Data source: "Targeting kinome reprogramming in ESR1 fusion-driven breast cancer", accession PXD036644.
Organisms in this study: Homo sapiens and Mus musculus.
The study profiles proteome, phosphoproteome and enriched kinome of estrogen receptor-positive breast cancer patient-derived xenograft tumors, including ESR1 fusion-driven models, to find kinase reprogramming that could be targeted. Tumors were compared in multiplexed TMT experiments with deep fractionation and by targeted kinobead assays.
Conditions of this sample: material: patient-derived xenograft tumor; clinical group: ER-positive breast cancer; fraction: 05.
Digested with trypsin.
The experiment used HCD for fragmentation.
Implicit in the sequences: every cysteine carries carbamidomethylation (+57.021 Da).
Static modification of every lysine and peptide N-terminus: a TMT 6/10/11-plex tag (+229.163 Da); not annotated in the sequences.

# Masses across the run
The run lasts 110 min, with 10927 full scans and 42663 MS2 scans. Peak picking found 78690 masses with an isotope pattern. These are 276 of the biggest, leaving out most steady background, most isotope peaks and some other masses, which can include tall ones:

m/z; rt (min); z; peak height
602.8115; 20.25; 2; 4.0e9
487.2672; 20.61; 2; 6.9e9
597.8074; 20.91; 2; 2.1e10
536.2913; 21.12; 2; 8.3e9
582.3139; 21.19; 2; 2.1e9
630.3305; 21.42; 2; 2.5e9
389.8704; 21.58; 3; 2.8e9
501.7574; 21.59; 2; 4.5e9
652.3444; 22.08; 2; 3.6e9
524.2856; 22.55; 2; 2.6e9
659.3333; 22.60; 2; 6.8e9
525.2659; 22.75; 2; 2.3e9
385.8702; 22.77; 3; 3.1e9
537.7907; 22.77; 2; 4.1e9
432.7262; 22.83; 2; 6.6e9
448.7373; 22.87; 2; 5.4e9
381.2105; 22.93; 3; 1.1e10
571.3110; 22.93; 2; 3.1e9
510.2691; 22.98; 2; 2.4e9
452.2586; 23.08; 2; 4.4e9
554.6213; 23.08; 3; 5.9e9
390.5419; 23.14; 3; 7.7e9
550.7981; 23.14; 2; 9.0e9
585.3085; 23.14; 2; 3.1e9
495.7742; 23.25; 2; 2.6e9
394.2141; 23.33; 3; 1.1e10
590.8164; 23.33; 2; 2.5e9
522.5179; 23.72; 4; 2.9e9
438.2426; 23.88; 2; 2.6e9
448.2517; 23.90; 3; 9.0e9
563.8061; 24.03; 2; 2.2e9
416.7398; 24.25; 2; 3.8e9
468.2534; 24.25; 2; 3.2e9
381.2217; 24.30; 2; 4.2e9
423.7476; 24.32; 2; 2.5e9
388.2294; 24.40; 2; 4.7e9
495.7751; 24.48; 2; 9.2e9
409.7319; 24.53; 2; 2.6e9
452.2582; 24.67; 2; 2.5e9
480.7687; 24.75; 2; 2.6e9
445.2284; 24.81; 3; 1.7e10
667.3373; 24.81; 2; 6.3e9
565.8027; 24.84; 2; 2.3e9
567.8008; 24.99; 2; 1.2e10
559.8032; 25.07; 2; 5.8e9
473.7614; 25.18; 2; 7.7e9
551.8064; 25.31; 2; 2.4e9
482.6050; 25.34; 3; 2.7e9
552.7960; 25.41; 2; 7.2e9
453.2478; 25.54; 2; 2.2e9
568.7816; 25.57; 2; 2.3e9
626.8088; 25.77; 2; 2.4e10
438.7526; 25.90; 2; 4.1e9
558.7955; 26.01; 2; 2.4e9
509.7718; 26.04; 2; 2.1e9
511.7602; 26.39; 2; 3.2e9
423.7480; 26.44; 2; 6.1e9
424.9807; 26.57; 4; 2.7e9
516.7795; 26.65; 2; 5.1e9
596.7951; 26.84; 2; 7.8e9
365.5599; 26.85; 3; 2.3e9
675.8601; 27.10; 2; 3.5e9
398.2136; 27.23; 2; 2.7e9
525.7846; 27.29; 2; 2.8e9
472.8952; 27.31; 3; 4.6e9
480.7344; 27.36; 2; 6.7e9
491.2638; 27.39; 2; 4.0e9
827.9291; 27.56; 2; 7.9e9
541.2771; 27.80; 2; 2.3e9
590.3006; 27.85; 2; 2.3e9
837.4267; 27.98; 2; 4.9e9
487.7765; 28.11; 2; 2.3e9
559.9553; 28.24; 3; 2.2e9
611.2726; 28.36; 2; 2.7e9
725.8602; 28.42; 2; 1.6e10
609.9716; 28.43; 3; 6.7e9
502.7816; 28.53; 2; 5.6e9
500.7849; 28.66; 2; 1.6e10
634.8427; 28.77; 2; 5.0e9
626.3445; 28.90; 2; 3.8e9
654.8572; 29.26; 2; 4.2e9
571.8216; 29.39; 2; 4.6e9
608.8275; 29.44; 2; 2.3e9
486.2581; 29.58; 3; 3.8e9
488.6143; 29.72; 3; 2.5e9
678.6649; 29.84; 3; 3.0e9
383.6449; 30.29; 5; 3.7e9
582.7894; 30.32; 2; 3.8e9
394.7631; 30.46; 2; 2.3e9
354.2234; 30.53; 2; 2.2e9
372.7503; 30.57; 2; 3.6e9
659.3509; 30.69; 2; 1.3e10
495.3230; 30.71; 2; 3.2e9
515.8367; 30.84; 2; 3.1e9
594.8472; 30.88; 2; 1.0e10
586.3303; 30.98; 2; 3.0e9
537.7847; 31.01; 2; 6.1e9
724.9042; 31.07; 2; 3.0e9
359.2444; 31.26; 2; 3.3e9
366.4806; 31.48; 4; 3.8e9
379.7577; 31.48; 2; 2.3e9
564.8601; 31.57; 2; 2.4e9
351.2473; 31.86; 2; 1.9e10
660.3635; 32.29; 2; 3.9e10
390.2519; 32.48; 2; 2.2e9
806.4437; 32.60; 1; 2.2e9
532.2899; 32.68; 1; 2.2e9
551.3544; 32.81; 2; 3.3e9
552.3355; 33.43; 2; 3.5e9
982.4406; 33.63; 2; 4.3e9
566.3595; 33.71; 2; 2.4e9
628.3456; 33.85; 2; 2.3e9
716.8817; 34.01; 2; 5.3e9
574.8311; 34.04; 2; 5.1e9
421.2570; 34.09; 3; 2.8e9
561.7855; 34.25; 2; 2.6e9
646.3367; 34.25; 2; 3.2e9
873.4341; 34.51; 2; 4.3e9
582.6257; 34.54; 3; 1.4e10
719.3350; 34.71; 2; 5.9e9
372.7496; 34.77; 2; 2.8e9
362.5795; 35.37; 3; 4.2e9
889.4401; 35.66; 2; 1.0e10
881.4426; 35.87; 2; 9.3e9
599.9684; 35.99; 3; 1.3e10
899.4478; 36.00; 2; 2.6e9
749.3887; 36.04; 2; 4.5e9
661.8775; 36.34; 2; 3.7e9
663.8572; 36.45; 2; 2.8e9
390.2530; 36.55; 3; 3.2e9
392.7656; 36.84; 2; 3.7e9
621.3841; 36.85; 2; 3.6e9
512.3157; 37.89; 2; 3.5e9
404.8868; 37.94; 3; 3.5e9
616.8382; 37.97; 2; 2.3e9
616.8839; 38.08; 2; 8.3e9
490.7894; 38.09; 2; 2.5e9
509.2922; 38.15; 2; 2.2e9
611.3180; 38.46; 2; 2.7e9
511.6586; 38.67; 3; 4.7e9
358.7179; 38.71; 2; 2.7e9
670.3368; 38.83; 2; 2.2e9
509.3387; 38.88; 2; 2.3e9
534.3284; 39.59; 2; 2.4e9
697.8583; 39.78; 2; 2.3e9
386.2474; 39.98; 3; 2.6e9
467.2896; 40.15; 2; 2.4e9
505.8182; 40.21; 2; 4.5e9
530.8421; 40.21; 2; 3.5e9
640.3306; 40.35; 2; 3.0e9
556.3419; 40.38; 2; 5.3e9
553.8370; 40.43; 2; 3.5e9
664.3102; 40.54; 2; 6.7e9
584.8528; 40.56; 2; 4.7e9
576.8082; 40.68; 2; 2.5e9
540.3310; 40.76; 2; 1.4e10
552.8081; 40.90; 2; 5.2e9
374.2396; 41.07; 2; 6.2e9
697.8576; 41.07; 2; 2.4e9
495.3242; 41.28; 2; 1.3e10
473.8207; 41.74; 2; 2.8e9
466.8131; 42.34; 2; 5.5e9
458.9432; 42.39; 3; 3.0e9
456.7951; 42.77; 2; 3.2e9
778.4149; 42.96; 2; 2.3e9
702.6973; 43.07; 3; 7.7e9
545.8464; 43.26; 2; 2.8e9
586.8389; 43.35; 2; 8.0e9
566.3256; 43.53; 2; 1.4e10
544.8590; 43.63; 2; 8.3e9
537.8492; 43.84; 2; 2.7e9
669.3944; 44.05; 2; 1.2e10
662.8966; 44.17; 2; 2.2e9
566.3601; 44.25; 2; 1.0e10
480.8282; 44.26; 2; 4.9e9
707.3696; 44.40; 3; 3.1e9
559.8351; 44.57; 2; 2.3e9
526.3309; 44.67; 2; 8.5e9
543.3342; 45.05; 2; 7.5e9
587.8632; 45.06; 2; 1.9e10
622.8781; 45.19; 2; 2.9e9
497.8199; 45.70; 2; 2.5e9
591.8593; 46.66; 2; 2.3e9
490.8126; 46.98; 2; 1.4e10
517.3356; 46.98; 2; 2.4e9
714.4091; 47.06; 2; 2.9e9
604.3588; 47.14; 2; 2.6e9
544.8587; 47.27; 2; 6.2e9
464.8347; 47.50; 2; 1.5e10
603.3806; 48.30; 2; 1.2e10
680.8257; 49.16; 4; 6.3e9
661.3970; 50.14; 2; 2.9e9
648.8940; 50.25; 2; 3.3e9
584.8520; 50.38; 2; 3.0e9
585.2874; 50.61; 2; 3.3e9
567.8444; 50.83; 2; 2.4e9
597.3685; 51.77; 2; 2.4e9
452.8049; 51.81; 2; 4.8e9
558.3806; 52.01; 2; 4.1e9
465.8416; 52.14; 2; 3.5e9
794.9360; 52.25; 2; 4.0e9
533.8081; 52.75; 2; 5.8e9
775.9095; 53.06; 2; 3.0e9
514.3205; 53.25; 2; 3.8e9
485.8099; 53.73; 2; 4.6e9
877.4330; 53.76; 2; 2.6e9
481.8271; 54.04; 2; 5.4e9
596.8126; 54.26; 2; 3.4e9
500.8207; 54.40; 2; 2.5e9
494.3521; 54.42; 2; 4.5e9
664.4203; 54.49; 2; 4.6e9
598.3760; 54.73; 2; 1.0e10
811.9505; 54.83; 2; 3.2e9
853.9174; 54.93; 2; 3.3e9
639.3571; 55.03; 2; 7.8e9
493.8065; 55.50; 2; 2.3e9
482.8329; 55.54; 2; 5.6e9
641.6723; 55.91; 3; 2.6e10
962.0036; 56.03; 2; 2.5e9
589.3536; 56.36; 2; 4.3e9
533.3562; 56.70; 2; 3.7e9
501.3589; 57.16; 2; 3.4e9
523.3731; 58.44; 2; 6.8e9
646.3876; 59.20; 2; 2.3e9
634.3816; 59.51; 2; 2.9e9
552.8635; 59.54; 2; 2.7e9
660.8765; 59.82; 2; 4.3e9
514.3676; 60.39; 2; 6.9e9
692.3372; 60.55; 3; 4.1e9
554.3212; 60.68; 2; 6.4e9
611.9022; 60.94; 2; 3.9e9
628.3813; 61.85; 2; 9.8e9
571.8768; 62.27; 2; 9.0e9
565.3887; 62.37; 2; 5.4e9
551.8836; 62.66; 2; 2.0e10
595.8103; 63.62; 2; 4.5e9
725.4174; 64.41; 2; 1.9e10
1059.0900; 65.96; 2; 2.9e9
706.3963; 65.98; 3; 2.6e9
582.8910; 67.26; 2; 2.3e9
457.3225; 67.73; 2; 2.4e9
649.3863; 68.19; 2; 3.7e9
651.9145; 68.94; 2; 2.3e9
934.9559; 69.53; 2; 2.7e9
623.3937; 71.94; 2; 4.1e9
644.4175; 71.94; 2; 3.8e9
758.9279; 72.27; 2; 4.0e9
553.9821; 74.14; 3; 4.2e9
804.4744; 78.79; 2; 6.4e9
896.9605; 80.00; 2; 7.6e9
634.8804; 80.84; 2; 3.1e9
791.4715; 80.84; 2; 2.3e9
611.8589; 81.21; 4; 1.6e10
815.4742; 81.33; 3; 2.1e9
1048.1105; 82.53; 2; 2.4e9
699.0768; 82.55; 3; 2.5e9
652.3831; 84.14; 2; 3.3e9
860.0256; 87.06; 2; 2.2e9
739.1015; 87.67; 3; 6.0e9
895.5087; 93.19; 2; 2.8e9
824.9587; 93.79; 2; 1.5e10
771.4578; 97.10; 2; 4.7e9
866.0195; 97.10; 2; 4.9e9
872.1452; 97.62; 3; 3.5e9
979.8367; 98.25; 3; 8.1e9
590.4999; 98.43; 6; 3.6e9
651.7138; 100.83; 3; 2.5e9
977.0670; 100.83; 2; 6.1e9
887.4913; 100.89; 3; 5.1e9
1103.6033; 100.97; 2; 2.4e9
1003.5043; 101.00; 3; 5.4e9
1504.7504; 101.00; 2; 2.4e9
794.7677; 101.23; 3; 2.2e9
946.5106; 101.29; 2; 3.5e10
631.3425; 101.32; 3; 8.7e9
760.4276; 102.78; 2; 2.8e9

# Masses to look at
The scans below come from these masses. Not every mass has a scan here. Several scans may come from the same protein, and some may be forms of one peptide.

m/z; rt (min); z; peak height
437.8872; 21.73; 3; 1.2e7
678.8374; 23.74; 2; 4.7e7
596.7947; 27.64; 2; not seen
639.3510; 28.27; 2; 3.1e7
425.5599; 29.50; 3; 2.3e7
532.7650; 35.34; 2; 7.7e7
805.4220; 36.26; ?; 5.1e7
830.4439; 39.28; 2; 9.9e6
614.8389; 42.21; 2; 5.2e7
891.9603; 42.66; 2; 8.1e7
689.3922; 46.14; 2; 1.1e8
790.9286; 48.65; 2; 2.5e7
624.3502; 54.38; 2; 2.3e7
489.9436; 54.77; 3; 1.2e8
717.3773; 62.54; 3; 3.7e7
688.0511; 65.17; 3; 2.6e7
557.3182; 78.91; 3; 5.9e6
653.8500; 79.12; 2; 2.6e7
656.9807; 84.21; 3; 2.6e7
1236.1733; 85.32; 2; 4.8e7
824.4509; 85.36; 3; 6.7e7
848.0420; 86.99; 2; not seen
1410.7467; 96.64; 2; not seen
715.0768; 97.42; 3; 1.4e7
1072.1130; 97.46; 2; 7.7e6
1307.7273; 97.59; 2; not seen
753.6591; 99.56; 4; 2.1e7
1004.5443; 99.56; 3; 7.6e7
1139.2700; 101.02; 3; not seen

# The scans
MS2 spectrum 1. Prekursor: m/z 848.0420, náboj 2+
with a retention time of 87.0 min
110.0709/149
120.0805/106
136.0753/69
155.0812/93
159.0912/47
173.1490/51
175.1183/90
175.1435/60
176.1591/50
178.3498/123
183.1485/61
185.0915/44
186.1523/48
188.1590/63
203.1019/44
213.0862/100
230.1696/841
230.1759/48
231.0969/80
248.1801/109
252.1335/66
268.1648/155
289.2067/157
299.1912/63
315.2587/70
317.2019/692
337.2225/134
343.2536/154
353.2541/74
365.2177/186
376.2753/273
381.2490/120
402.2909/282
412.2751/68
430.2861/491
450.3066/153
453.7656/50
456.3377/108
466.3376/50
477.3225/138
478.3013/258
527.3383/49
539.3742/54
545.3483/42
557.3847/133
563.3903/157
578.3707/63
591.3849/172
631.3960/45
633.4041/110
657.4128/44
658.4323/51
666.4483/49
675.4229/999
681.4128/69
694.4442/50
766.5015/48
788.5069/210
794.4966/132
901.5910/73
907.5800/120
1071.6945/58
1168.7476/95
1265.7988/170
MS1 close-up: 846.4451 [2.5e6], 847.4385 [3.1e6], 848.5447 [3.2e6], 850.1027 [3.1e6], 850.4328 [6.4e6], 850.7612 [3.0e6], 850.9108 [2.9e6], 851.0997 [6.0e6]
Best match: SLPPGLLLPTTK [99%]
Protein: Platelet glycoprotein Ib alpha chain (Gp1ba, O35930, Mus musculus)
Peak assignments:
ion	m/z
y4	675.4229
cleaved tag	230.1696
b1	317.2019
b2	430.2861
a2	402.2909
y1	376.2753
PPGLL internal	478.3013
y5	788.5069
LPPG internal	365.2177
PPGLLL internal	591.3849
y10	1265.7988
a1	289.2067
PGL internal	268.1648
y2	477.3225
b6	794.4966
PGLL internal	381.2490
b7	907.5800
y10++	633.4041
y9	1168.7476
PG internal	155.0812
y6	901.5910
b5	681.4128
b2-H2O	412.2751
PPG internal	252.1335
y3	578.3707
y8	1071.6945
b3	527.3383
a6	766.5015
y4-H2O	657.4128
TT-H2O internal	185.0915
TT internal	203.1019

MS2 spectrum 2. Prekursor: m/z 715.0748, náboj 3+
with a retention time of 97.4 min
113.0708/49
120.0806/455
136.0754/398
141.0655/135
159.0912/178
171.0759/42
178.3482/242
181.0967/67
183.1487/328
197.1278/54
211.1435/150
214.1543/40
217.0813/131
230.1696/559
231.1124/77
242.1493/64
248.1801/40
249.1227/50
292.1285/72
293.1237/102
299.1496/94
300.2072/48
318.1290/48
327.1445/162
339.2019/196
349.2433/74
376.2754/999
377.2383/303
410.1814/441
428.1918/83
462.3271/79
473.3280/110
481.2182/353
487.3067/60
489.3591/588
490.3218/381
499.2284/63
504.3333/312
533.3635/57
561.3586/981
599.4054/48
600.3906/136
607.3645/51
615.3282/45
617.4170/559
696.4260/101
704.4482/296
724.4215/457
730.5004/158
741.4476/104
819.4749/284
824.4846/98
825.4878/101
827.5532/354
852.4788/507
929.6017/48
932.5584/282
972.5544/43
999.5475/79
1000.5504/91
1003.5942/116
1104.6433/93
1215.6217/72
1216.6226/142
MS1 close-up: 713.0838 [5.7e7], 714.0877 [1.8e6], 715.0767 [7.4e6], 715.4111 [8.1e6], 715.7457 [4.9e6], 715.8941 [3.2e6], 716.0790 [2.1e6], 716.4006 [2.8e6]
Best match: FIAYQFTDTPLQIK [99%]
Protein: Transcription elongation factor SPT5 (SUPT5H, O00267)
Peak assignments:
ion	m/z
y1	376.2754
b3	561.3586
y2	489.3591
y3	617.4170
cleaved tag	230.1696
b5	852.4788
b4	724.4215
imm F	120.0806
imm Y	136.0754
b2	490.3218
y5	827.5532
PL-CO internal	183.1487
b1	377.2383
PLQ internal	339.2019
y4	730.5004
PL internal	211.1435
y3-NH3	600.3906
TD internal	217.0813
a4	696.4260
a5 isotope	825.4878
a5	824.4846
b6 isotope	1000.5504
b6	999.5475
a2	462.3271
FT-H2O internal	231.1124
a1	349.2433
b8	1215.6217
YQ internal	292.1285
LQ internal	242.1493
a3	533.3635
FT internal	249.1227
TDT internal	318.1290
y3-H2O	599.4054
LQ-CO internal	214.1543

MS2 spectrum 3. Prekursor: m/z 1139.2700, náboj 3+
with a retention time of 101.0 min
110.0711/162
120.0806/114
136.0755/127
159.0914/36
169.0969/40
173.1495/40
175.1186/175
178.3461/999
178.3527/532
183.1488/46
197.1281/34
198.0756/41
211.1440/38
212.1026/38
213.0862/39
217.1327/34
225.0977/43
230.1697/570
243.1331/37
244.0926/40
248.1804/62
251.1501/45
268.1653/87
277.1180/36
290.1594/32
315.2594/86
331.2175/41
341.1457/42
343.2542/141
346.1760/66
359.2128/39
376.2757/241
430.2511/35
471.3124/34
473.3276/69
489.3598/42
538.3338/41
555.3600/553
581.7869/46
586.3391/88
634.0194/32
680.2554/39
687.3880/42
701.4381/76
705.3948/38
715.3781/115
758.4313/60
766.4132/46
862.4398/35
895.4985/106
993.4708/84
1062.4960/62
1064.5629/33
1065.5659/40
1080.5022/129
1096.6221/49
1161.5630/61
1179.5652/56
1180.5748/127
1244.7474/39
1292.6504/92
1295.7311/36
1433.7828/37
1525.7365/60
Best match: LQDEYDSVLYSIVDLHSITVPQDPAVLR as its M+1 isotope [90%]
Protein: Tryptophan--tRNA ligase, mitochondrial (WARS2, Q9UGM6)
Peak assignments:
ion	m/z
cleaved tag	230.1697
y5	555.3600
y1	175.1186
imm H	110.0711
b1	343.2542
b7	1080.5022
b8 isotope	1180.5748
imm Y	136.0755
b4	715.3781
y8	895.4985
b9	1292.6504
b3	586.3391
PAV internal	268.1653
a1	315.2594
b6	993.4708
b7-H2O	1062.4960
b8-H2O	1161.5630
b11-NH3	1525.7365
b8	1179.5652
PQD internal	341.1457
a4	687.3880
y5-NH3	538.3338
y12	1295.7311
b2	471.3124

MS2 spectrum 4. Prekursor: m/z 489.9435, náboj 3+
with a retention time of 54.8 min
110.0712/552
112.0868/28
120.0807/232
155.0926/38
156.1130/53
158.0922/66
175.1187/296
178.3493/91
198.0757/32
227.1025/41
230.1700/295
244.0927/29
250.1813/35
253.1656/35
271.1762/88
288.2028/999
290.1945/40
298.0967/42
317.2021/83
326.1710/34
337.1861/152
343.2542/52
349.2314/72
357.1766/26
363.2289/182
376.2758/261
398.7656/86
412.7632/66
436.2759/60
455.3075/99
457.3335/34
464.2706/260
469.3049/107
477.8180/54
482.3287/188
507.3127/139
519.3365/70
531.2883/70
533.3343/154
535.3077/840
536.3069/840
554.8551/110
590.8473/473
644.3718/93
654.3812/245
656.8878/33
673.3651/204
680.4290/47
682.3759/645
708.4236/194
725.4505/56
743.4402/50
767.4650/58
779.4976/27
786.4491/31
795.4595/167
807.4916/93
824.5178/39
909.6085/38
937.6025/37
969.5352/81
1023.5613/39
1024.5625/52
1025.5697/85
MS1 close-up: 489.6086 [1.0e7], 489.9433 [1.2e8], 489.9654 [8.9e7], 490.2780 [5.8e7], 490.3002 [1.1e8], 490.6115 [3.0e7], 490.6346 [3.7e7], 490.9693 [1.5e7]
Best match: SFAFLHCK [99%]
Protein: Transcription elongation factor SPT5 (SUPT5H, O00267)
Peak assignments:
ion	m/z
b3	535.3077
y2	536.3069
b4	682.3759
imm H	110.0712
cleaved tag	230.1700
y1	376.2758
b2	464.2706
a4	654.3812
imm F	120.0807
y3	673.3651
b5	795.4595
y3++	337.1861
a3	507.3127
b1	317.2021
a2	436.2759
a5	767.4650
HC internal	298.0967
y4	786.4491
Likely interfering peptide: LRPEVLQDLR [z=3] - y1 175.1187, y2 288.2028, y4 531.2883, y5 644.3718, b4 725.4505, y6 743.4402, b5 824.5178, b6 937.6025, y8 969.5352

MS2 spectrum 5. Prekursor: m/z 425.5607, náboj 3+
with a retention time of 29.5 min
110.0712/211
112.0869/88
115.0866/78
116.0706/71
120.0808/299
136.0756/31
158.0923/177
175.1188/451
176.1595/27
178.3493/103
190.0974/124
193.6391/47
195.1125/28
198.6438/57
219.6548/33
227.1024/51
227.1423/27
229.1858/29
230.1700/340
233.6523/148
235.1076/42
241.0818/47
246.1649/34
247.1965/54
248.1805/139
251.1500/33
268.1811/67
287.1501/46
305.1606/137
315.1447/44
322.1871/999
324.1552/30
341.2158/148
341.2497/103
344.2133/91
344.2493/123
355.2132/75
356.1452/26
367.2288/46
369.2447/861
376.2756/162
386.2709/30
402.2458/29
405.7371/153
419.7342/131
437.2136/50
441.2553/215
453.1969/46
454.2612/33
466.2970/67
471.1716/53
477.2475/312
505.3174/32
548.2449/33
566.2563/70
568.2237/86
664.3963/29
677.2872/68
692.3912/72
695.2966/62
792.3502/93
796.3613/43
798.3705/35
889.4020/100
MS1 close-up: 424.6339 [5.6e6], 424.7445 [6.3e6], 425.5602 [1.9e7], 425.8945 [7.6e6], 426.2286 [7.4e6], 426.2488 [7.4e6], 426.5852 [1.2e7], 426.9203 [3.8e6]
Best match: RPPEEDFR [99%]
Protein: RNA-binding protein 12B (RBM12B, Q8IXT5)
Peak assignments:
ion	m/z
y2	322.1871
y1	175.1188
cleaved tag	230.1700
b6++	477.2475
imm F	120.0808
y1-NH3	158.0923
b2-NH3++	233.6523
y2-NH3	305.1606
b5++	419.7342
y7	889.4020
y6	792.3502
imm R-NH3	112.0869
PPEED internal	568.2237
b4++	355.2132
b4-NH3	692.3912
y4	566.2563
y5-H2O	677.2872
b2-NH3	466.2970
y5	695.2966
PEED internal	471.1716
PE internal	227.1024
y3	437.2136
b1++	193.6391
PPEE internal	453.1969
y4-H2O	548.2449
b1	386.2709
PPE internal	324.1552
PP internal	195.1125
PEE internal	356.1452

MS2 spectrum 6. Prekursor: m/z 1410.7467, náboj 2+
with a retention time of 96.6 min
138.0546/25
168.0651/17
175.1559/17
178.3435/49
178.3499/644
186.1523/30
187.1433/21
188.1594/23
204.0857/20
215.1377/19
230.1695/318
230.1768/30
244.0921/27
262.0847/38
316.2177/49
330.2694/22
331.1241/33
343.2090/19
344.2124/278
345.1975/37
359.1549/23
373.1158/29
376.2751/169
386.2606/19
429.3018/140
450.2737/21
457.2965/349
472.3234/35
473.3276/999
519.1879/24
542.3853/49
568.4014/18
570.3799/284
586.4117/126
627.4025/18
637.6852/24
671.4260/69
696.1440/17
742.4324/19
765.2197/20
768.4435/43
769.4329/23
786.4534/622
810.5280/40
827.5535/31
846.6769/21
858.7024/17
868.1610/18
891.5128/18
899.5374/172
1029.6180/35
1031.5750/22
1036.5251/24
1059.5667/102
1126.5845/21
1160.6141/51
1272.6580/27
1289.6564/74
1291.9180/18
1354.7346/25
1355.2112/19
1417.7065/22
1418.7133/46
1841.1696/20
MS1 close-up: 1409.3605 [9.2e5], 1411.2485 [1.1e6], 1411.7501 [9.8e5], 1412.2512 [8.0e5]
Best match: NLITDICTEQCTLSDQLLPK [99%]
Protein: Nck-associated protein 1 (NCKAP1, Q9Y2A7)
Peak assignments:
ion	m/z
y2	473.3276
b5	786.4534
b2	457.2965
cleaved tag	230.1695
b3	570.3799
b1	344.2124
b6	899.5374
y1	376.2751
a2	429.3018
y3	586.4117
b7	1059.5667
b9	1289.6564
b4	671.4260
b8	1160.6141
a1	316.2177
a3	542.3853
b5-H2O	768.4435
y5-NH3	810.5280
CT internal	262.0847
y7	1029.6180
SDQ internal	331.1241
y5	827.5535
DQ internal	244.0921
CTEQ internal	519.1879
TEQ internal	359.1549
b5-NH3	769.4329
a7	1031.5750
b10	1417.7065
IT-CO internal	187.1433
IT internal	215.1377
y3-H2O	568.4014

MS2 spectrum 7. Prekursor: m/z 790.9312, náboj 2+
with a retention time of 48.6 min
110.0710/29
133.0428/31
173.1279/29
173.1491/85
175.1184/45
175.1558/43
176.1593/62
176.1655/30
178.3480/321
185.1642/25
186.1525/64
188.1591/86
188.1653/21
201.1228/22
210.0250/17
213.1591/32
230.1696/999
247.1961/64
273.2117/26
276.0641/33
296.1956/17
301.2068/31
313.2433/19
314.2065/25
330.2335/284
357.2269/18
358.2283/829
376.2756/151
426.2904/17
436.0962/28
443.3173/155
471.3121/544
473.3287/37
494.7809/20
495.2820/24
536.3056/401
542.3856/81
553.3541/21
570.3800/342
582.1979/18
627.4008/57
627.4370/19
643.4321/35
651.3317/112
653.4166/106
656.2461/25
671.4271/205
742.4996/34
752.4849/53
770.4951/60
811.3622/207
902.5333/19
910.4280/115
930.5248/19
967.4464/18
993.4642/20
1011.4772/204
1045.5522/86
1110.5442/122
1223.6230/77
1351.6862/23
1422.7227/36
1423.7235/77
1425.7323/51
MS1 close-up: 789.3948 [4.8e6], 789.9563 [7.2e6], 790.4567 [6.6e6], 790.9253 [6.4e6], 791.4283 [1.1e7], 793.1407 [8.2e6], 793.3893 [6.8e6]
Best match: QLVTVCDCK [99%]
Protein: Inositol polyphosphate-4-phosphatase type I A (INPP4A, Q96PE3)
Peak assignments:
ion	m/z
cleaved tag	230.1696
b1	358.2283
b2	471.3121
y2	536.3056
b3	570.3800
a1	330.2335
y4	811.3622
b4	671.4271
y6	1011.4772
a2	443.3173
y1	376.2756
y7	1110.5442
y5	910.4280
y3	651.3317
b4-H2O	653.4166
b7	1045.5522
a3	542.3856
y8	1223.6230
b5	770.4951
b5-H2O	752.4849
a4	643.4321
a5	742.4996
CD internal	276.0641
LV internal	213.1591
imm C(cam)	133.0428
VT-CO internal	173.1279
CDC internal	436.0962
LVT internal	314.2065
LV-CO internal	185.1642
VT internal	201.1228
b3-NH3	553.3541
y6-H2O	993.4642
a6	902.5333
b6	930.5248
LVT-H2O internal	296.1956

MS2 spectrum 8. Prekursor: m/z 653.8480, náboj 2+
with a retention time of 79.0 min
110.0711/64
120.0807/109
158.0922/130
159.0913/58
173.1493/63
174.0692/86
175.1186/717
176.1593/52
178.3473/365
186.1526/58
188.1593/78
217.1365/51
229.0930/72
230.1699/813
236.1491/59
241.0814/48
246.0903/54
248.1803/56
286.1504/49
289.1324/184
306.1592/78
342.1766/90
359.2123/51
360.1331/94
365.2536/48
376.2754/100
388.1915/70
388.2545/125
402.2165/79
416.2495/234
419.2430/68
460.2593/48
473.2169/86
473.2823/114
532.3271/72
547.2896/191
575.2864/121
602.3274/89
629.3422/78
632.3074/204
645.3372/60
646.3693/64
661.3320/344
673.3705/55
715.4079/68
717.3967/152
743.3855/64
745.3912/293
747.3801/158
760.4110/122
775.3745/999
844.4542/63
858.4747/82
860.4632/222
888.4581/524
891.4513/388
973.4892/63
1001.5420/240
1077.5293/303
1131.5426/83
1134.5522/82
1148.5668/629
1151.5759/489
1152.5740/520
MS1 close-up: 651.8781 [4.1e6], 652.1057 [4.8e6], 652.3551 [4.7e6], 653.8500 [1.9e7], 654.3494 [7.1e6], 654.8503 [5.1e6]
Best match: WMNNLLMR [99%]
Protein: TBC1 domain family member 22A (TBC1D22A, Q8WUA7) (or a close relative)
Peak assignments:
ion	m/z
b4	775.3745
cleaved tag	230.1699
y1	175.1186
b5	888.4581
y7	891.4513
b3	661.3320
b6	1001.5420
b1	416.2495
a5	860.4632
b2	547.2896
y2-NH3	289.1324
a4	747.3801
y1-NH3	158.0922
a1	388.2545
y6	760.4110
MNN internal	360.1331
NNL internal	342.1766
MNNL internal	473.2169
y3-NH3	402.2165
y2	306.1592
y5-NH3	629.3422
y4	532.3271
NN internal	229.0930
y3	419.2430
y6-NH3	743.3855
y5	646.3693
prec-NH3++	645.3372
imm W	159.0913
MN internal	246.0903

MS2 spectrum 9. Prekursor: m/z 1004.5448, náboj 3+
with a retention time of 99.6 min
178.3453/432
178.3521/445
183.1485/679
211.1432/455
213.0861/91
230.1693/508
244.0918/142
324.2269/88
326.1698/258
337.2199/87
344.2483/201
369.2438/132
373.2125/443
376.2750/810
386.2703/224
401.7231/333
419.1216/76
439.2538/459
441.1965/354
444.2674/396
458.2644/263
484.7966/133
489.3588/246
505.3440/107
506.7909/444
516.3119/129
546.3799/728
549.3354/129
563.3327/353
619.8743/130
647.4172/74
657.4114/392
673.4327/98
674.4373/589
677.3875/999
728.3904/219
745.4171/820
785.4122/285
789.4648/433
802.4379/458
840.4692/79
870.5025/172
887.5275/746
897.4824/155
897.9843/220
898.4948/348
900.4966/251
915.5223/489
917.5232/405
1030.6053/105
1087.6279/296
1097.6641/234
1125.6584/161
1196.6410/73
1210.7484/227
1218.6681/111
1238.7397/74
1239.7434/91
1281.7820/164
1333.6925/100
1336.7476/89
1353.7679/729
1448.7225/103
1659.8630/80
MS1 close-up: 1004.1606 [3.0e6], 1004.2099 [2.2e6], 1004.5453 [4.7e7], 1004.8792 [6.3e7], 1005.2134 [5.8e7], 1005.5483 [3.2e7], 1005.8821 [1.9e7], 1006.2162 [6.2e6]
Best match: RFPDGIPLLDPIDDMGIQDQGLK [99%]
Protein: Exosome RNA helicase MTR4 (MTREX, P42285)
Peak assignments:
ion	m/z
b10++	677.3875
b4	745.4171
y1	376.2750
a6	887.5275
b10	1353.7679
y3	546.3799
IP-CO internal	183.1485
y4	674.4373
cleaved tag	230.1693
b6	915.5223
PLLD internal	439.2538
b5	802.4379
IP internal	211.1432
b7++	506.7909
b4++	373.2125
y5	789.4648
y6	917.5232
y4-NH3	657.4114
DPID internal	441.1965
b8++	563.3327
b6-NH3	898.4948
b5++	401.7231
y8	1087.6279
b5-NH3	785.4122
b6++	458.2644
LDP internal	326.1698
y6-NH3	900.4966
y2	489.3588
a8	1097.6641
a9	1210.7484
b1	386.2703
b14++ isotope	897.9843
b4-NH3	728.3904
b8	1125.6584
b14++	897.4824
QD internal	244.0918
b9++	619.8743
b2-NH3	516.3119
y9	1218.6681
a2	505.3440
y7	1030.6053
y11	1448.7225
y10	1333.6925
b9 isotope	1239.7434
PD internal	213.0861
b10-NH3	1336.7476
IPL internal	324.2269
DDMG internal	419.1216
b9	1238.7397

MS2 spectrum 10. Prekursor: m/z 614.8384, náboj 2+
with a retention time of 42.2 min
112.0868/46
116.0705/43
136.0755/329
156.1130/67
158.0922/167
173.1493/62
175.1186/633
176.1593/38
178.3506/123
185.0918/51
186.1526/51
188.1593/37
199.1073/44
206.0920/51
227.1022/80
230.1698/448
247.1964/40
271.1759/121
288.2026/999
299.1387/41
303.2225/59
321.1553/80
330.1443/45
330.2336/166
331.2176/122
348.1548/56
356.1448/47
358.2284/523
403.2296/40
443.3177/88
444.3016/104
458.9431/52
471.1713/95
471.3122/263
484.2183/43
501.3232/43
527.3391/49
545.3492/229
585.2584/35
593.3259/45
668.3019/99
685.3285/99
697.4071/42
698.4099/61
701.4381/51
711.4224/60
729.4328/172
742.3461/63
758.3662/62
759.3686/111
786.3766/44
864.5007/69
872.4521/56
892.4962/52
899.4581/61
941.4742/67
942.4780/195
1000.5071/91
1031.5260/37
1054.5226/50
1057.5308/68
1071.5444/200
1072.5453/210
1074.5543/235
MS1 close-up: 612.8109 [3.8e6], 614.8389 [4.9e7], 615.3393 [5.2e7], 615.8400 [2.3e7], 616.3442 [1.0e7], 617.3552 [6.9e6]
Best match: QLPEEDLR [99%]
Protein: RNA-binding protein 12B (RBM12B, Q8IXT5)
Peak assignments:
ion	m/z
y2	288.2026
y1	175.1186
b1	358.2284
cleaved tag	230.1698
b2	471.3122
y1-NH3	158.0922
a1	330.2336
y2-NH3	271.1759
PEED internal	471.1713
a2	443.3177
PE internal	227.1022
b6	941.4742
y6	758.3662
PEE internal	356.1448
imm R-NH3	112.0868
PE-CO internal	199.1073
b4	697.4071
y3	403.2296
Likely interfering peptide: TLTPSYYR [z=2] - b2 444.3016, b3 545.3492, y5 685.3285, b5 729.4328, y6 786.3766, b6 892.4962, y7 899.4581

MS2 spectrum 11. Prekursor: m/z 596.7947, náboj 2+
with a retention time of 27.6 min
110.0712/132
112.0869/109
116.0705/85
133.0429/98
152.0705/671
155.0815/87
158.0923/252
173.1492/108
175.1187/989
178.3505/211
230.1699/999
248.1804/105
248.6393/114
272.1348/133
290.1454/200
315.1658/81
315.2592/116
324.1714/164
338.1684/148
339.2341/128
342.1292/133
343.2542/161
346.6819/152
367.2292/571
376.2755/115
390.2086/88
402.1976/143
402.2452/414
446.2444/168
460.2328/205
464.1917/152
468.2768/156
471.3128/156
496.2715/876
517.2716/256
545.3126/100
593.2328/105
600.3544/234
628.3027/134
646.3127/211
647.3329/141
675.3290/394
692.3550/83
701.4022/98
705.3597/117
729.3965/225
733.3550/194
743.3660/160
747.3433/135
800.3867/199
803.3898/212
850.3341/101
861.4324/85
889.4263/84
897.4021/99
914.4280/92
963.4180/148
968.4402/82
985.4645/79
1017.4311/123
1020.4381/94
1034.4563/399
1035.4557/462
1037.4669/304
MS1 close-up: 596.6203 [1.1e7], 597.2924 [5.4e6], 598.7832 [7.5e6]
Best match: LQEECER [99%]
Protein: Mitotic spindle assembly checkpoint protein MAD1 (Mad1l1, Q9WTX8, Mus musculus)
Peak assignments:
ion	m/z
cleaved tag	230.1699
y1	175.1187
y1-NH3	158.0923
b3	600.3544
b4	729.3965
b1	343.2542
b2	471.3128
y3	464.1917
a1	315.2592
imm R-NH3	112.0869
y4	593.2328
y6	850.3341
imm C(cam)	133.0429
a4	701.4022
a5	861.4324
b5	889.4263

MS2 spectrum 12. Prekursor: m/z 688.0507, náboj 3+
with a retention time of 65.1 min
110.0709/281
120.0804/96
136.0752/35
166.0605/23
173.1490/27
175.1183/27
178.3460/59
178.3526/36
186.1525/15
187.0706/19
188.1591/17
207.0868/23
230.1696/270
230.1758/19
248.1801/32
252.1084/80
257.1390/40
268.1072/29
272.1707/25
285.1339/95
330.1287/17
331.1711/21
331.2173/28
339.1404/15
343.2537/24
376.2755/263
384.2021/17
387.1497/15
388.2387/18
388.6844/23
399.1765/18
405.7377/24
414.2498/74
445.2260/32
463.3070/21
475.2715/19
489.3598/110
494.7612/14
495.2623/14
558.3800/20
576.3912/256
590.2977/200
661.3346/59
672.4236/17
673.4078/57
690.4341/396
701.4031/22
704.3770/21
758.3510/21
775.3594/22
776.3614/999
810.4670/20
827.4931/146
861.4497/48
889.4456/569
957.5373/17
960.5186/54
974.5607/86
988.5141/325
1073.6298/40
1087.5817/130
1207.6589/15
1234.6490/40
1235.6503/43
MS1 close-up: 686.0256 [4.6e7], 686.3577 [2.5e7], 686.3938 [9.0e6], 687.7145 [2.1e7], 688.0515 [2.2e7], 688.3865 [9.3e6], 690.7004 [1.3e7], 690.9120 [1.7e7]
Best match: unassigned
Seems to contain ions of: TGSDADLVVFHNSLK [z=3] - y1 376.2755, b2 388.2387, b3 475.2715, y2 489.3598, y3 576.3912, b4 590.2977, b5 661.3346, y4 690.4341, b6 776.3614, y5 827.4931, b7 889.4456, y6 974.5607, b8 988.5141, y7 1073.6298, b9 1087.5817, b10 1234.6490

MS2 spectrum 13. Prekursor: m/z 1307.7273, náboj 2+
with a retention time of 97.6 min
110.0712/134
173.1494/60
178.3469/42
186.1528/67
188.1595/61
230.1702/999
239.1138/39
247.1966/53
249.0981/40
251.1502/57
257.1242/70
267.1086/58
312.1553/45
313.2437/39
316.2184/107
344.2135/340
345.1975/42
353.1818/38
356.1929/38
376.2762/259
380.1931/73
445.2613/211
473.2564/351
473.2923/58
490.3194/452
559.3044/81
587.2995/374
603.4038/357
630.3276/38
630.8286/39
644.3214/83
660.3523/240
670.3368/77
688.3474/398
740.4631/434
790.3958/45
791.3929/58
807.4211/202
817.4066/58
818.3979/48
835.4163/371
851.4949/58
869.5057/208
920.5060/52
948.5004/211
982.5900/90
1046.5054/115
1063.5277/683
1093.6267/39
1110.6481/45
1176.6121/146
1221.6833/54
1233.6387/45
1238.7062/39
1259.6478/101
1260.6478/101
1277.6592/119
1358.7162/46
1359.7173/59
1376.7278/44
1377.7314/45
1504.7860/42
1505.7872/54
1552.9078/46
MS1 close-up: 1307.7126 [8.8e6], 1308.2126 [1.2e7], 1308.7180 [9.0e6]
Best match: NENTFLDLTVQQIEHLNK [90%]
Protein: UTP--glucose-1-phosphate uridylyltransferase (UGP2, Q16851)
Peak assignments:
ion	m/z
cleaved tag	230.1702
b7	1063.5277
y2	490.3194
y4	740.4631
b4	688.3474
b3	587.2995
b5	835.4163
y3	603.4038
b2	473.2564
b1	344.2135
y1	376.2762
a4	660.3523
a2	445.2613
b6	948.5004
y5	869.5057
a5	807.4211
b8	1176.6121
imm H	110.0712
b9	1277.6592
b7-NH3	1046.5054
a1	316.2184
b9-H2O isotope	1260.6478
b9-H2O	1259.6478
y6	982.5900
a3	559.3044
b4-H2O	670.3368
IEH internal	380.1931
QQ internal	257.1242
b10-H2O isotope	1359.7173
b5-H2O	817.4066
EH internal	267.1086
y2-NH3	473.2923
y5-H2O	851.4949
HL internal	251.1502
b11 isotope	1505.7872
y8-NH3	1221.6833
a6	920.5060
b10-H2O	1358.7162
b10 isotope	1377.7314
y7	1110.6481
b10	1376.7278
b11	1504.7860
EH-H2O internal	249.0981
y8	1238.7062
y7-NH3	1093.6267
EH-CO internal	239.1138
VQQ internal	356.1929

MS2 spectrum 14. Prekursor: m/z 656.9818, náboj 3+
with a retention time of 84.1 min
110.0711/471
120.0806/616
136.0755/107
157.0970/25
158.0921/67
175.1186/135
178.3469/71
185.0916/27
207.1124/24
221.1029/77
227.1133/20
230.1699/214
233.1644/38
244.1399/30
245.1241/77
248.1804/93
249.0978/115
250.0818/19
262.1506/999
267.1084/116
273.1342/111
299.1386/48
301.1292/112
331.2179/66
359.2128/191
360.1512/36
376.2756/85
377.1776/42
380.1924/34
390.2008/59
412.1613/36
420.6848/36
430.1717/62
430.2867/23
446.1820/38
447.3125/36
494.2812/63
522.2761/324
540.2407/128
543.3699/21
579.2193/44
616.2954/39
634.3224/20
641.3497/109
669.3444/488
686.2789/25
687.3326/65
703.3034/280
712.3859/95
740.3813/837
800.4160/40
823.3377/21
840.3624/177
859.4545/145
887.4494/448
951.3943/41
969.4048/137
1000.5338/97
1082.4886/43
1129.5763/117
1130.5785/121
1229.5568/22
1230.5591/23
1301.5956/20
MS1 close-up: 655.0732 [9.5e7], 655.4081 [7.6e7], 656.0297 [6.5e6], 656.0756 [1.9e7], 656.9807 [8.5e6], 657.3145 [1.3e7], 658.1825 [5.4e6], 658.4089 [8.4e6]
Best match: EYFAFIEHYYDSR [99%]
Protein: TBC1 domain family member 22A (TBC1D22A, Q8WUA7)
Peak assignments:
ion	m/z
y2	262.1506
b4	740.3813
imm F	120.0806
b3	669.3444
imm H	110.0711
b5	887.4494
b2	522.2761
y5	703.3034
cleaved tag	230.1699
b1	359.2128
y6	840.3624
a5	859.4545
y7	969.4048
y1	175.1186
y4	540.2407
b7 isotope	1130.5785
b7	1129.5763
EH internal	267.1084
EH-H2O internal	249.0978
HY internal	301.1292
HY-CO internal	273.1342
a3	641.3497
imm Y	136.0755
b6	1000.5338
a4	712.3859
y2-NH3	245.1241
y1-NH3	158.0921
a1	331.2179
a2	494.2812
EHY internal	430.1717
FIE internal	390.2008
HYYD internal	579.2193
y8	1082.4886
y3	377.1776
y7-H2O	951.3943
y6++	420.6848
y3-NH3	360.1512
EHY-H2O internal	412.1613
IEH internal	380.1924
y2-H2O	244.1399
y5-NH3	686.2789
y9 isotope	1230.5591
y9	1229.5568
y6-NH3	823.3377

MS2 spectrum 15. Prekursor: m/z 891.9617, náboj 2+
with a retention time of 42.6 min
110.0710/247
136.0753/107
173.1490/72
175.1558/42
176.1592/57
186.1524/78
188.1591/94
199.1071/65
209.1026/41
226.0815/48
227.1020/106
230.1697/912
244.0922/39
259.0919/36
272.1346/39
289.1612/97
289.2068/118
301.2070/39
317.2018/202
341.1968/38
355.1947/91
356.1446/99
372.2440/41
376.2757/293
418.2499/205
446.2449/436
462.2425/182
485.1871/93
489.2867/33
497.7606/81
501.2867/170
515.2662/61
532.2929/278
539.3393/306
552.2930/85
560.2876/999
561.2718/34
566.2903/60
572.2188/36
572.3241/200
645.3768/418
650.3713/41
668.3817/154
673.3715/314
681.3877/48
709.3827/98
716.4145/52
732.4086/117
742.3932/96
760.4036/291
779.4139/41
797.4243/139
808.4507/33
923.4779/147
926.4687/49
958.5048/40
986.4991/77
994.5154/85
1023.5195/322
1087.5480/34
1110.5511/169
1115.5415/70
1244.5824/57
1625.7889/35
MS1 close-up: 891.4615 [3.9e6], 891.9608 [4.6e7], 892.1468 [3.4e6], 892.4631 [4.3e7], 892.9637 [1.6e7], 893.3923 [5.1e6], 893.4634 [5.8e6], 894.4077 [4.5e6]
Best match: SENISPEEEYK [99%]
Protein: Nck-associated protein 1 (NCKAP1, Q9Y2A7)
Peak assignments:
ion	m/z
b3	560.2876
cleaved tag	230.1697
b2	446.2449
a4	645.3768
y6	1023.5195
b4	673.3715
y2	539.3393
y1	376.2757
b5	760.4036
a3	532.2929
a2	418.2499
b1	317.2018
y7	1110.5511
y3	668.3817
y4	797.4243
a1	289.2068
a5	732.4086
imm Y	136.0753
PE internal	227.1020
PEE internal	356.1446
b5-H2O	742.3932
PEEE internal	485.1871
b7	986.4991
b8	1115.5415
PE-CO internal	199.1071
b9	1244.5824
y5	926.4687
EN-H2O internal	226.0815
y4-H2O	779.4139
y3-H2O	650.3713
a7	958.5048
EN internal	244.0922
EE internal	259.0919
a8	1087.5480

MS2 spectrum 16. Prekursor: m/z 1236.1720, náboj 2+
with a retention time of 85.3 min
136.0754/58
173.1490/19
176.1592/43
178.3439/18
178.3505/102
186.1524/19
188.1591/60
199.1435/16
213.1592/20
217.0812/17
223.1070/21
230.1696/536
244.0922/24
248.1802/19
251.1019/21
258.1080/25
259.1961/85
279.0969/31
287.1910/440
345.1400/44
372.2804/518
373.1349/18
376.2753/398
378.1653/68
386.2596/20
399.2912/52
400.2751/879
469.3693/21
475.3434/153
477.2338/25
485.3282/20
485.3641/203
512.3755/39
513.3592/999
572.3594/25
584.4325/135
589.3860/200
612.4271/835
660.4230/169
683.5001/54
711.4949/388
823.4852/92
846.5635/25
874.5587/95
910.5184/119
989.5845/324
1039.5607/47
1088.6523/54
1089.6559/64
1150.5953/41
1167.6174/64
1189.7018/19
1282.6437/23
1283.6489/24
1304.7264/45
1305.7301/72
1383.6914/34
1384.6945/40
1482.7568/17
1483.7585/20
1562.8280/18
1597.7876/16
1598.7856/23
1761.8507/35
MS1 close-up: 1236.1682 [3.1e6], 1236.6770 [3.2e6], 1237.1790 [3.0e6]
Best match: GIIVVYDVTDQESYANVK [99%]
Protein: Ras-related protein Rab-1B (RAB1B, Q9H0U4)
Peak assignments:
ion	m/z
b3	513.3592
b2	400.2751
b4	612.4271
cleaved tag	230.1696
a2	372.2804
b1	287.1910
y1	376.2753
b5	711.4949
b7	989.5845
a3	485.3641
y3	589.3860
y4	660.4230
y2	475.3434
a4	584.4325
y6	910.5184
b6	874.5587
y5	823.4852
a1	259.1961
b10 isotope	1305.7301
VYD internal	378.1653
b8 isotope	1089.6559
y8	1167.6174
imm Y	136.0754
a5	683.5001
b8	1088.6523
y7	1039.5607
b10	1304.7264
TDQ internal	345.1400
y8-NH3	1150.5953
y10 isotope	1384.6945
y10	1383.6914
YD internal	279.0969
VVYD internal	477.2338
y3-NH3	572.3594
QE internal	258.1080
a6	846.5635
DQ internal	244.0922
y9 isotope	1283.6489
y12 isotope	1598.7856
y9	1282.6437
SY internal	251.1019
SY-CO internal	223.1070
IV internal	213.1592
y11 isotope	1483.7585
b9	1189.7018
DQE internal	373.1349
y11	1482.7568
TD internal	217.0812
y12	1597.7876
VV internal	199.1435

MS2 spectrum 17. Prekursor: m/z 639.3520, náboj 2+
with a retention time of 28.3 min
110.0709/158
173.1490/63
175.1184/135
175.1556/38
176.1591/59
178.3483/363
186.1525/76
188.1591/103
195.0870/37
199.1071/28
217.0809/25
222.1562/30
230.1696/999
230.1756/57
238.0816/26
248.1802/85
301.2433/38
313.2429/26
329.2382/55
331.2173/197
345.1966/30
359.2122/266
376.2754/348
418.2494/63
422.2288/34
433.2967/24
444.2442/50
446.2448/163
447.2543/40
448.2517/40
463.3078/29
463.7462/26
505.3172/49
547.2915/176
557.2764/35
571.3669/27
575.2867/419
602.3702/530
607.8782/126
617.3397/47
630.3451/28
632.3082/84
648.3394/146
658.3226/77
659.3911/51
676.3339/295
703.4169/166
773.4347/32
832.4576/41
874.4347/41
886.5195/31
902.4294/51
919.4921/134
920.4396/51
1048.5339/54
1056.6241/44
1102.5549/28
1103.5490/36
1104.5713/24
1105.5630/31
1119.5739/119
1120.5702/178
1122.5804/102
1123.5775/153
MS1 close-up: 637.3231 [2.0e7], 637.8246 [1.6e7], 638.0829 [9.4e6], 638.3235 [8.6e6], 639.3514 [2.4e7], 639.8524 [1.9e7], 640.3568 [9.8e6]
Best match: ESETPEK [99%]
Protein: Serine/threonine-protein kinase tousled-like 1 (TLK1, Q9UKI8)
Peak assignments:
ion	m/z
cleaved tag	230.1696
y3	602.3702
b3	575.2867
y1	376.2754
b4	676.3339
b1	359.2122
a1	331.2173
a3	547.2915
y4	703.4169
b2	446.2448
a4	648.3394
y6	919.4921
b4-H2O	658.3226
a2	418.2494
b6	902.4294
y2	505.3172
a6	874.4347
y5	832.4576
b3-H2O	557.2764
prec-H2O++	630.3451
TP internal	199.1071
SE internal	217.0809

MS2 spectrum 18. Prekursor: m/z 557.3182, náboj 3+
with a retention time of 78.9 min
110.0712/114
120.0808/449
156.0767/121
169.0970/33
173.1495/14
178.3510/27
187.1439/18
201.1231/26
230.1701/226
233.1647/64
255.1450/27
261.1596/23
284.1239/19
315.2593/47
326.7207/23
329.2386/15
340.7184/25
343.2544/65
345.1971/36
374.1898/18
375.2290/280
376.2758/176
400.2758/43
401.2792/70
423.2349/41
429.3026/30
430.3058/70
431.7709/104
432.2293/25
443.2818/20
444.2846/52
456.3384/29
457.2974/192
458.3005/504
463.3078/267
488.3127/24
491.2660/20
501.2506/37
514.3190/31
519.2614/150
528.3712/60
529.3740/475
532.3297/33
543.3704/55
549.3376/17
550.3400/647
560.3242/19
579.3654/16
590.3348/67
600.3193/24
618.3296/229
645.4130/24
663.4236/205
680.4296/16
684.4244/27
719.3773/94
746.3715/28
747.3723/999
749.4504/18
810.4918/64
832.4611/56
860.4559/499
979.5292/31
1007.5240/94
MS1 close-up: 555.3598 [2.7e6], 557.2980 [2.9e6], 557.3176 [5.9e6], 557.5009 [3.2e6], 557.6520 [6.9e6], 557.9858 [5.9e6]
Best match: DSSVELFLSSK [99%]
Protein: RNA-binding protein 12B (RBM12B, Q8IXT5) (or a close relative)
Peak assignments:
ion	m/z
b5	747.3723
y3	550.3400
b6	860.4559
imm F	120.0808
y2	463.3078
b4	618.3296
cleaved tag	230.1701
y4	663.4236
y1	376.2758
b3	519.2614
b7	1007.5240
a5	719.3773
a4	590.3348
LF-CO internal	233.1647
y5	810.4918
a6	832.4611
b3-H2O	501.2506
b1	345.1971
y3-H2O	532.3297
a7	979.5292
LS internal	201.1231
b2	432.2293
b4-H2O	600.3193
y4-H2O	645.4130
LF internal	261.1596
a3	491.2660

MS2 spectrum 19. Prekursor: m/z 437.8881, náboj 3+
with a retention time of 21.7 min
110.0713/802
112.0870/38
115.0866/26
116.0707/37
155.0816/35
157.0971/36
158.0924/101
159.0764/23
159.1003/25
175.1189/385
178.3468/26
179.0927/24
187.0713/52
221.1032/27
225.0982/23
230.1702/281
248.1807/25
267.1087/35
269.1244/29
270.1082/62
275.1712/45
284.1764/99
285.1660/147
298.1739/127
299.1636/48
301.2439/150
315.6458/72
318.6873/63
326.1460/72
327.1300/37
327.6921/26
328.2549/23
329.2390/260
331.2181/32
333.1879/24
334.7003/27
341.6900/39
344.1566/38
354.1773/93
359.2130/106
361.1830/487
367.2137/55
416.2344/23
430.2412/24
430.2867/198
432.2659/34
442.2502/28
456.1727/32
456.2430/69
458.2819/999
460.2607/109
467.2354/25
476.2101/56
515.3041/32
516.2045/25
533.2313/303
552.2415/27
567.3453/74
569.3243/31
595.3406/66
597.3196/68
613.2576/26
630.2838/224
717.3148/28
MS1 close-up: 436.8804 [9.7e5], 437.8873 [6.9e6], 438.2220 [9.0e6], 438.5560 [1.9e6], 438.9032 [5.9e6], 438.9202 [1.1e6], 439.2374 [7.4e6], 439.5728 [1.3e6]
Best match: VEHSPGDGER [99%]
Protein: Autophagy-related protein 2 homolog A (ATG2A, Q2TAZ0)
Peak assignments:
ion	m/z
b2	458.2819
imm H	110.0713
y3	361.1830
y1	175.1189
y5	533.2313
cleaved tag	230.1702
b1	329.2390
y6	630.2838
a2	430.2867
a1	301.2439
b3++	298.1739
y1-NH3	158.0924
a3	567.3453
y6++	315.6458
b3	595.3406
PGD internal	270.1082
y4	476.2101
GE internal	187.0713
b4++	341.6900
y3-NH3	344.1566
imm R-NH3	112.0870
PGDG internal	327.1300
EH internal	267.1087
PG internal	155.0816
PGDGE internal	456.1727
y7	717.3148
y6-NH3	613.2576
b7-H2O++	467.2354
y5-NH3	516.2045
GE-CO internal	159.0764
HS internal	225.0982

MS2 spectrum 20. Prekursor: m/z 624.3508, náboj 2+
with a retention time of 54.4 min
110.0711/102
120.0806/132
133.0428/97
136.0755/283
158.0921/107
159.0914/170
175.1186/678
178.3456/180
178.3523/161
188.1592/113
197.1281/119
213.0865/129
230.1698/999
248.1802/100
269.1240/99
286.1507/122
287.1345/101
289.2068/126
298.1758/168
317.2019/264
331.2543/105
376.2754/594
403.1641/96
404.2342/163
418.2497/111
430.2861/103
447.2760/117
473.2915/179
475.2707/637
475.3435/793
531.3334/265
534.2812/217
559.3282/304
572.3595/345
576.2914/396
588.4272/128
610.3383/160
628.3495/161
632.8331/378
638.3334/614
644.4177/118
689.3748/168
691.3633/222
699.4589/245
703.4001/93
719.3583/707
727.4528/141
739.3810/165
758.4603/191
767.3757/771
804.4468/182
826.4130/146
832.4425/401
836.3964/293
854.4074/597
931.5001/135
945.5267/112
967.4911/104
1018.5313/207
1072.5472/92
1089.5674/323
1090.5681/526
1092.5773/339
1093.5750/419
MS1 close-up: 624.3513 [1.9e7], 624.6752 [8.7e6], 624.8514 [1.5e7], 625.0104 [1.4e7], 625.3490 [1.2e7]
Best match: SLECIIQR [99%]
Protein: Inositol polyphosphate-4-phosphatase type I A (INPP4A, Q96PE3)
Peak assignments:
ion	m/z
cleaved tag	230.1698
b4	719.3583
y1	175.1186
b5	832.4425
b3	559.3282
a3	531.3334
b1	317.2019
a4	691.3633
a5	804.4468
y5	689.3748
y7	931.5001
a1	289.2068
y2-NH3	286.1507
b6	945.5267
y1-NH3	158.0921
b2	430.2861
imm C(cam)	133.0428
LEC internal	403.1641

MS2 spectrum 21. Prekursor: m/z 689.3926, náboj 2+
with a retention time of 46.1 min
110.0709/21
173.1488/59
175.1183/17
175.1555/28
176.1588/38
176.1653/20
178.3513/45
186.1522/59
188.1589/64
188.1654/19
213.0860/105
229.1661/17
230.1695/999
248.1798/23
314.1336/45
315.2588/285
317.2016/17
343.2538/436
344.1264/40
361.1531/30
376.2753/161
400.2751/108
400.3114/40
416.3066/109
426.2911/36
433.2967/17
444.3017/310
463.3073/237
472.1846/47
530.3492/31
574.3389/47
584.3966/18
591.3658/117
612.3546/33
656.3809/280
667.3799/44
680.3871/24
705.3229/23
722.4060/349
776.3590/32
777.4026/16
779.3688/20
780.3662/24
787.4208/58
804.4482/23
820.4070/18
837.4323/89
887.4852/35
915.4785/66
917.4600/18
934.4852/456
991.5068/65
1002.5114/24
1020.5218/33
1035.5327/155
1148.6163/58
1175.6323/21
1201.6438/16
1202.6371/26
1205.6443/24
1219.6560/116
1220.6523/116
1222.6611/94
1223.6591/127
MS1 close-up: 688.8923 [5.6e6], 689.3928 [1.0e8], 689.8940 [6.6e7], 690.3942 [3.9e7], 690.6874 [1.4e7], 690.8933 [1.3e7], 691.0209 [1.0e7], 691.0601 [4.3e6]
Best match: LTPDMQSK [99%]
Protein: VIP36-like protein (LMAN2L, Q9H0V9)
Peak assignments:
ion	m/z
cleaved tag	230.1695
y6	934.4852
b1	343.2538
y4	722.4060
b2	444.3017
a1	315.2588
b4	656.3809
y2	463.3073
y1	376.2753
y7	1035.5327
y3	591.3658
a2	416.3066
PD internal	213.0860
y5	837.4323
b6	915.4785
b5	787.4208
PDMQ internal	472.1846
y3-NH3	574.3389
TPD internal	314.1336
PDM internal	344.1264
b2-H2O	426.2911
a6	887.4852
prec-H2O++	680.3871
b7	1002.5114
y6-NH3	917.4600
y5-NH3	820.4070

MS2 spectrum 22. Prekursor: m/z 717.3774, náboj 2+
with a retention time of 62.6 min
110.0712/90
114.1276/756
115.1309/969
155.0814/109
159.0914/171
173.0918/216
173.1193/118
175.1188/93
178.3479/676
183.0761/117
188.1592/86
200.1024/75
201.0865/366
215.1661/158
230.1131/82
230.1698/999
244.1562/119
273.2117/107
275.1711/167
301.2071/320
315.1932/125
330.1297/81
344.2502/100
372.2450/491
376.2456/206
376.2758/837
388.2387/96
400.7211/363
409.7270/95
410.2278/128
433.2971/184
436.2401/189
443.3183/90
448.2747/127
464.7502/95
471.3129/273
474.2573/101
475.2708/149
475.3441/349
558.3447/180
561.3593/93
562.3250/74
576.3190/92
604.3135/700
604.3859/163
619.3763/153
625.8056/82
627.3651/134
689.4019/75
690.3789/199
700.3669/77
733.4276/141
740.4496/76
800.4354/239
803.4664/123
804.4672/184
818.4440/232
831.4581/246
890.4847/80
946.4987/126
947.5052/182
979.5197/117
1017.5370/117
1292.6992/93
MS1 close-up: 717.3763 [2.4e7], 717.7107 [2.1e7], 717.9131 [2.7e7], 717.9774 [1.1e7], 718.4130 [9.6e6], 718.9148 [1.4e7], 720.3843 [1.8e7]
Best match: no peptide assigned

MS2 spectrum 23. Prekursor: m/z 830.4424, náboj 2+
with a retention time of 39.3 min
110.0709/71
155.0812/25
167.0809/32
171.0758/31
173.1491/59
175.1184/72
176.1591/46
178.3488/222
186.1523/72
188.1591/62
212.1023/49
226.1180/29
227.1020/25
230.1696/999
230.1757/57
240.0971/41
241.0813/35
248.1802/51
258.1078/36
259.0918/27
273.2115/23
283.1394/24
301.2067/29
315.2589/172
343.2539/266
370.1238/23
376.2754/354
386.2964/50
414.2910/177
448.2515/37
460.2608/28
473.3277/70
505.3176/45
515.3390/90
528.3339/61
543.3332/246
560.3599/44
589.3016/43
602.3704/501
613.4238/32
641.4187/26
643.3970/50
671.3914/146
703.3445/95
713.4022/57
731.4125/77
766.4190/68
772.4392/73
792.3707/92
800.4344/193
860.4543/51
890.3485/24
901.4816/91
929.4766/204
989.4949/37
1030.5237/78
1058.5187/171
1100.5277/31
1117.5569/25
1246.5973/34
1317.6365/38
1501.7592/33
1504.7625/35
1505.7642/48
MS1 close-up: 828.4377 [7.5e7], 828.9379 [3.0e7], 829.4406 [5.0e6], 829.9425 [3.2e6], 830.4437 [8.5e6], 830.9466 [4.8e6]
Best match: LAEQEEEPEK [99%]
Protein: TBC1 domain family member 8 (TBC1D8, O95759)
Peak assignments:
ion	m/z
cleaved tag	230.1696
y3	602.3704
y1	376.2754
b1	343.2539
b3	543.3332
b6	929.4766
b5	800.4344
b2	414.2910
a1	315.2589
b7	1058.5187
b4	671.3914
a6	901.4816
a3	515.3390
a7	1030.5237
y4	731.4125
a5	772.4392
y4-H2O	713.4022
y5	860.4543
a2	386.2964
a4	643.3970
y2	505.3176
EQ-H2O internal	240.0971
y9	1317.6365
y6	989.4949
EQ internal	258.1078
EE-H2O internal	241.0813
y8	1246.5973
y7-NH3	1100.5277
EE internal	259.0918
y7	1117.5569
EP internal	227.1020

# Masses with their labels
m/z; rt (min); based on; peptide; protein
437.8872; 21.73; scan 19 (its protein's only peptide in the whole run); VEHSPGDGER; ATG2A (rests on one peptide)
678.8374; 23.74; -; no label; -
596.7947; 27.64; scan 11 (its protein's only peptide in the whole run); LQEECER; Mad1l1 (rests on one peptide)
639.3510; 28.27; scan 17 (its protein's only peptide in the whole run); ESETPEK; TLK1 (rests on one peptide)
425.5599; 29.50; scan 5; RPPEEDFR; RBM12B
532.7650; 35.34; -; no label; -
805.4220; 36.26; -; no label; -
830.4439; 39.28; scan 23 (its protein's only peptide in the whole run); LAEQEEEPEK; TBC1D8 (rests on one peptide)
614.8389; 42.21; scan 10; QLPEEDLR; RBM12B
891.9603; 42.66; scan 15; SENISPEEEYK; NCKAP1
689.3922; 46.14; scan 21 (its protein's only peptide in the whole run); LTPDMQSK; LMAN2L (rests on one peptide)
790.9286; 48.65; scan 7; QLVTVCDCK; INPP4A
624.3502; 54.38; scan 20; SLECIIQR; INPP4A
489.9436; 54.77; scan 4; SFAFLHCK; SUPT5H
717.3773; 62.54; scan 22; no label; -
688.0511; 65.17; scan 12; no label; -
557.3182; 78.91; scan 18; DSSVELFLSSK; RBM12B (or a close relative)
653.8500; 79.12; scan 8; WMNNLLMR; TBC1D22A (or a close relative)
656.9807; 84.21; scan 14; EYFAFIEHYYDSR; TBC1D22A
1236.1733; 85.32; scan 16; GIIVVYDVTDQESYANVK; RAB1B
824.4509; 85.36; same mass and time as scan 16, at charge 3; GIIVVYDVTDQESYANVK; RAB1B
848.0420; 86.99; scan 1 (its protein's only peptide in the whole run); SLPPGLLLPTTK; Gp1ba (rests on one peptide)
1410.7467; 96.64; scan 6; NLITDICTEQCTLSDQLLPK; NCKAP1
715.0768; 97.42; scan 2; FIAYQFTDTPLQIK; SUPT5H
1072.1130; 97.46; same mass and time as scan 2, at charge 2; FIAYQFTDTPLQIK; SUPT5H
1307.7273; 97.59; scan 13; NENTFLDLTVQQIEHLNK; UGP2
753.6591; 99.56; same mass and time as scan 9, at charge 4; RFPDGIPLLDPIDDMGIQDQGLK; MTREX
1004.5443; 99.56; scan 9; RFPDGIPLLDPIDDMGIQDQGLK; MTREX
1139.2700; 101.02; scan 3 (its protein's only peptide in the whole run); LQDEYDSVLYSIVDLHSITVPQDPAVLR as its M+1 isotope; WARS2 (rests on one peptide)

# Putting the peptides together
- Scans 2 and 4: 2 peptides of Transcription elongation factor SPT5 (SUPT5H, O00267). These scans cover residues 200-213 and 620-627 of its 1087 residues.
- Scans 5, 10 and 18: 3 peptides of RNA-binding protein 12B (RBM12B, Q8IXT5). These scans cover residues 66-76, 677-684 and 845-852 of its 1001 residues. 1 of the peptides could also come from a close relative.
- Scans 6 and 15: 2 peptides of Nck-associated protein 1 (NCKAP1, Q9Y2A7). These scans cover residues 612-631 and 984-994 of its 1128 residues.
- Scans 7 and 20: 2 peptides of Inositol polyphosphate-4-phosphatase type I A (INPP4A, Q96PE3). These scans cover residues 457-465 and 537-544 of its 977 residues.
- Scans 8 and 14: 2 peptides of TBC1 domain family member 22A (TBC1D22A, Q8WUA7). These scans cover residues 256-268 and 421-428 of its 517 residues. 1 of the peptides could also come from a close relative.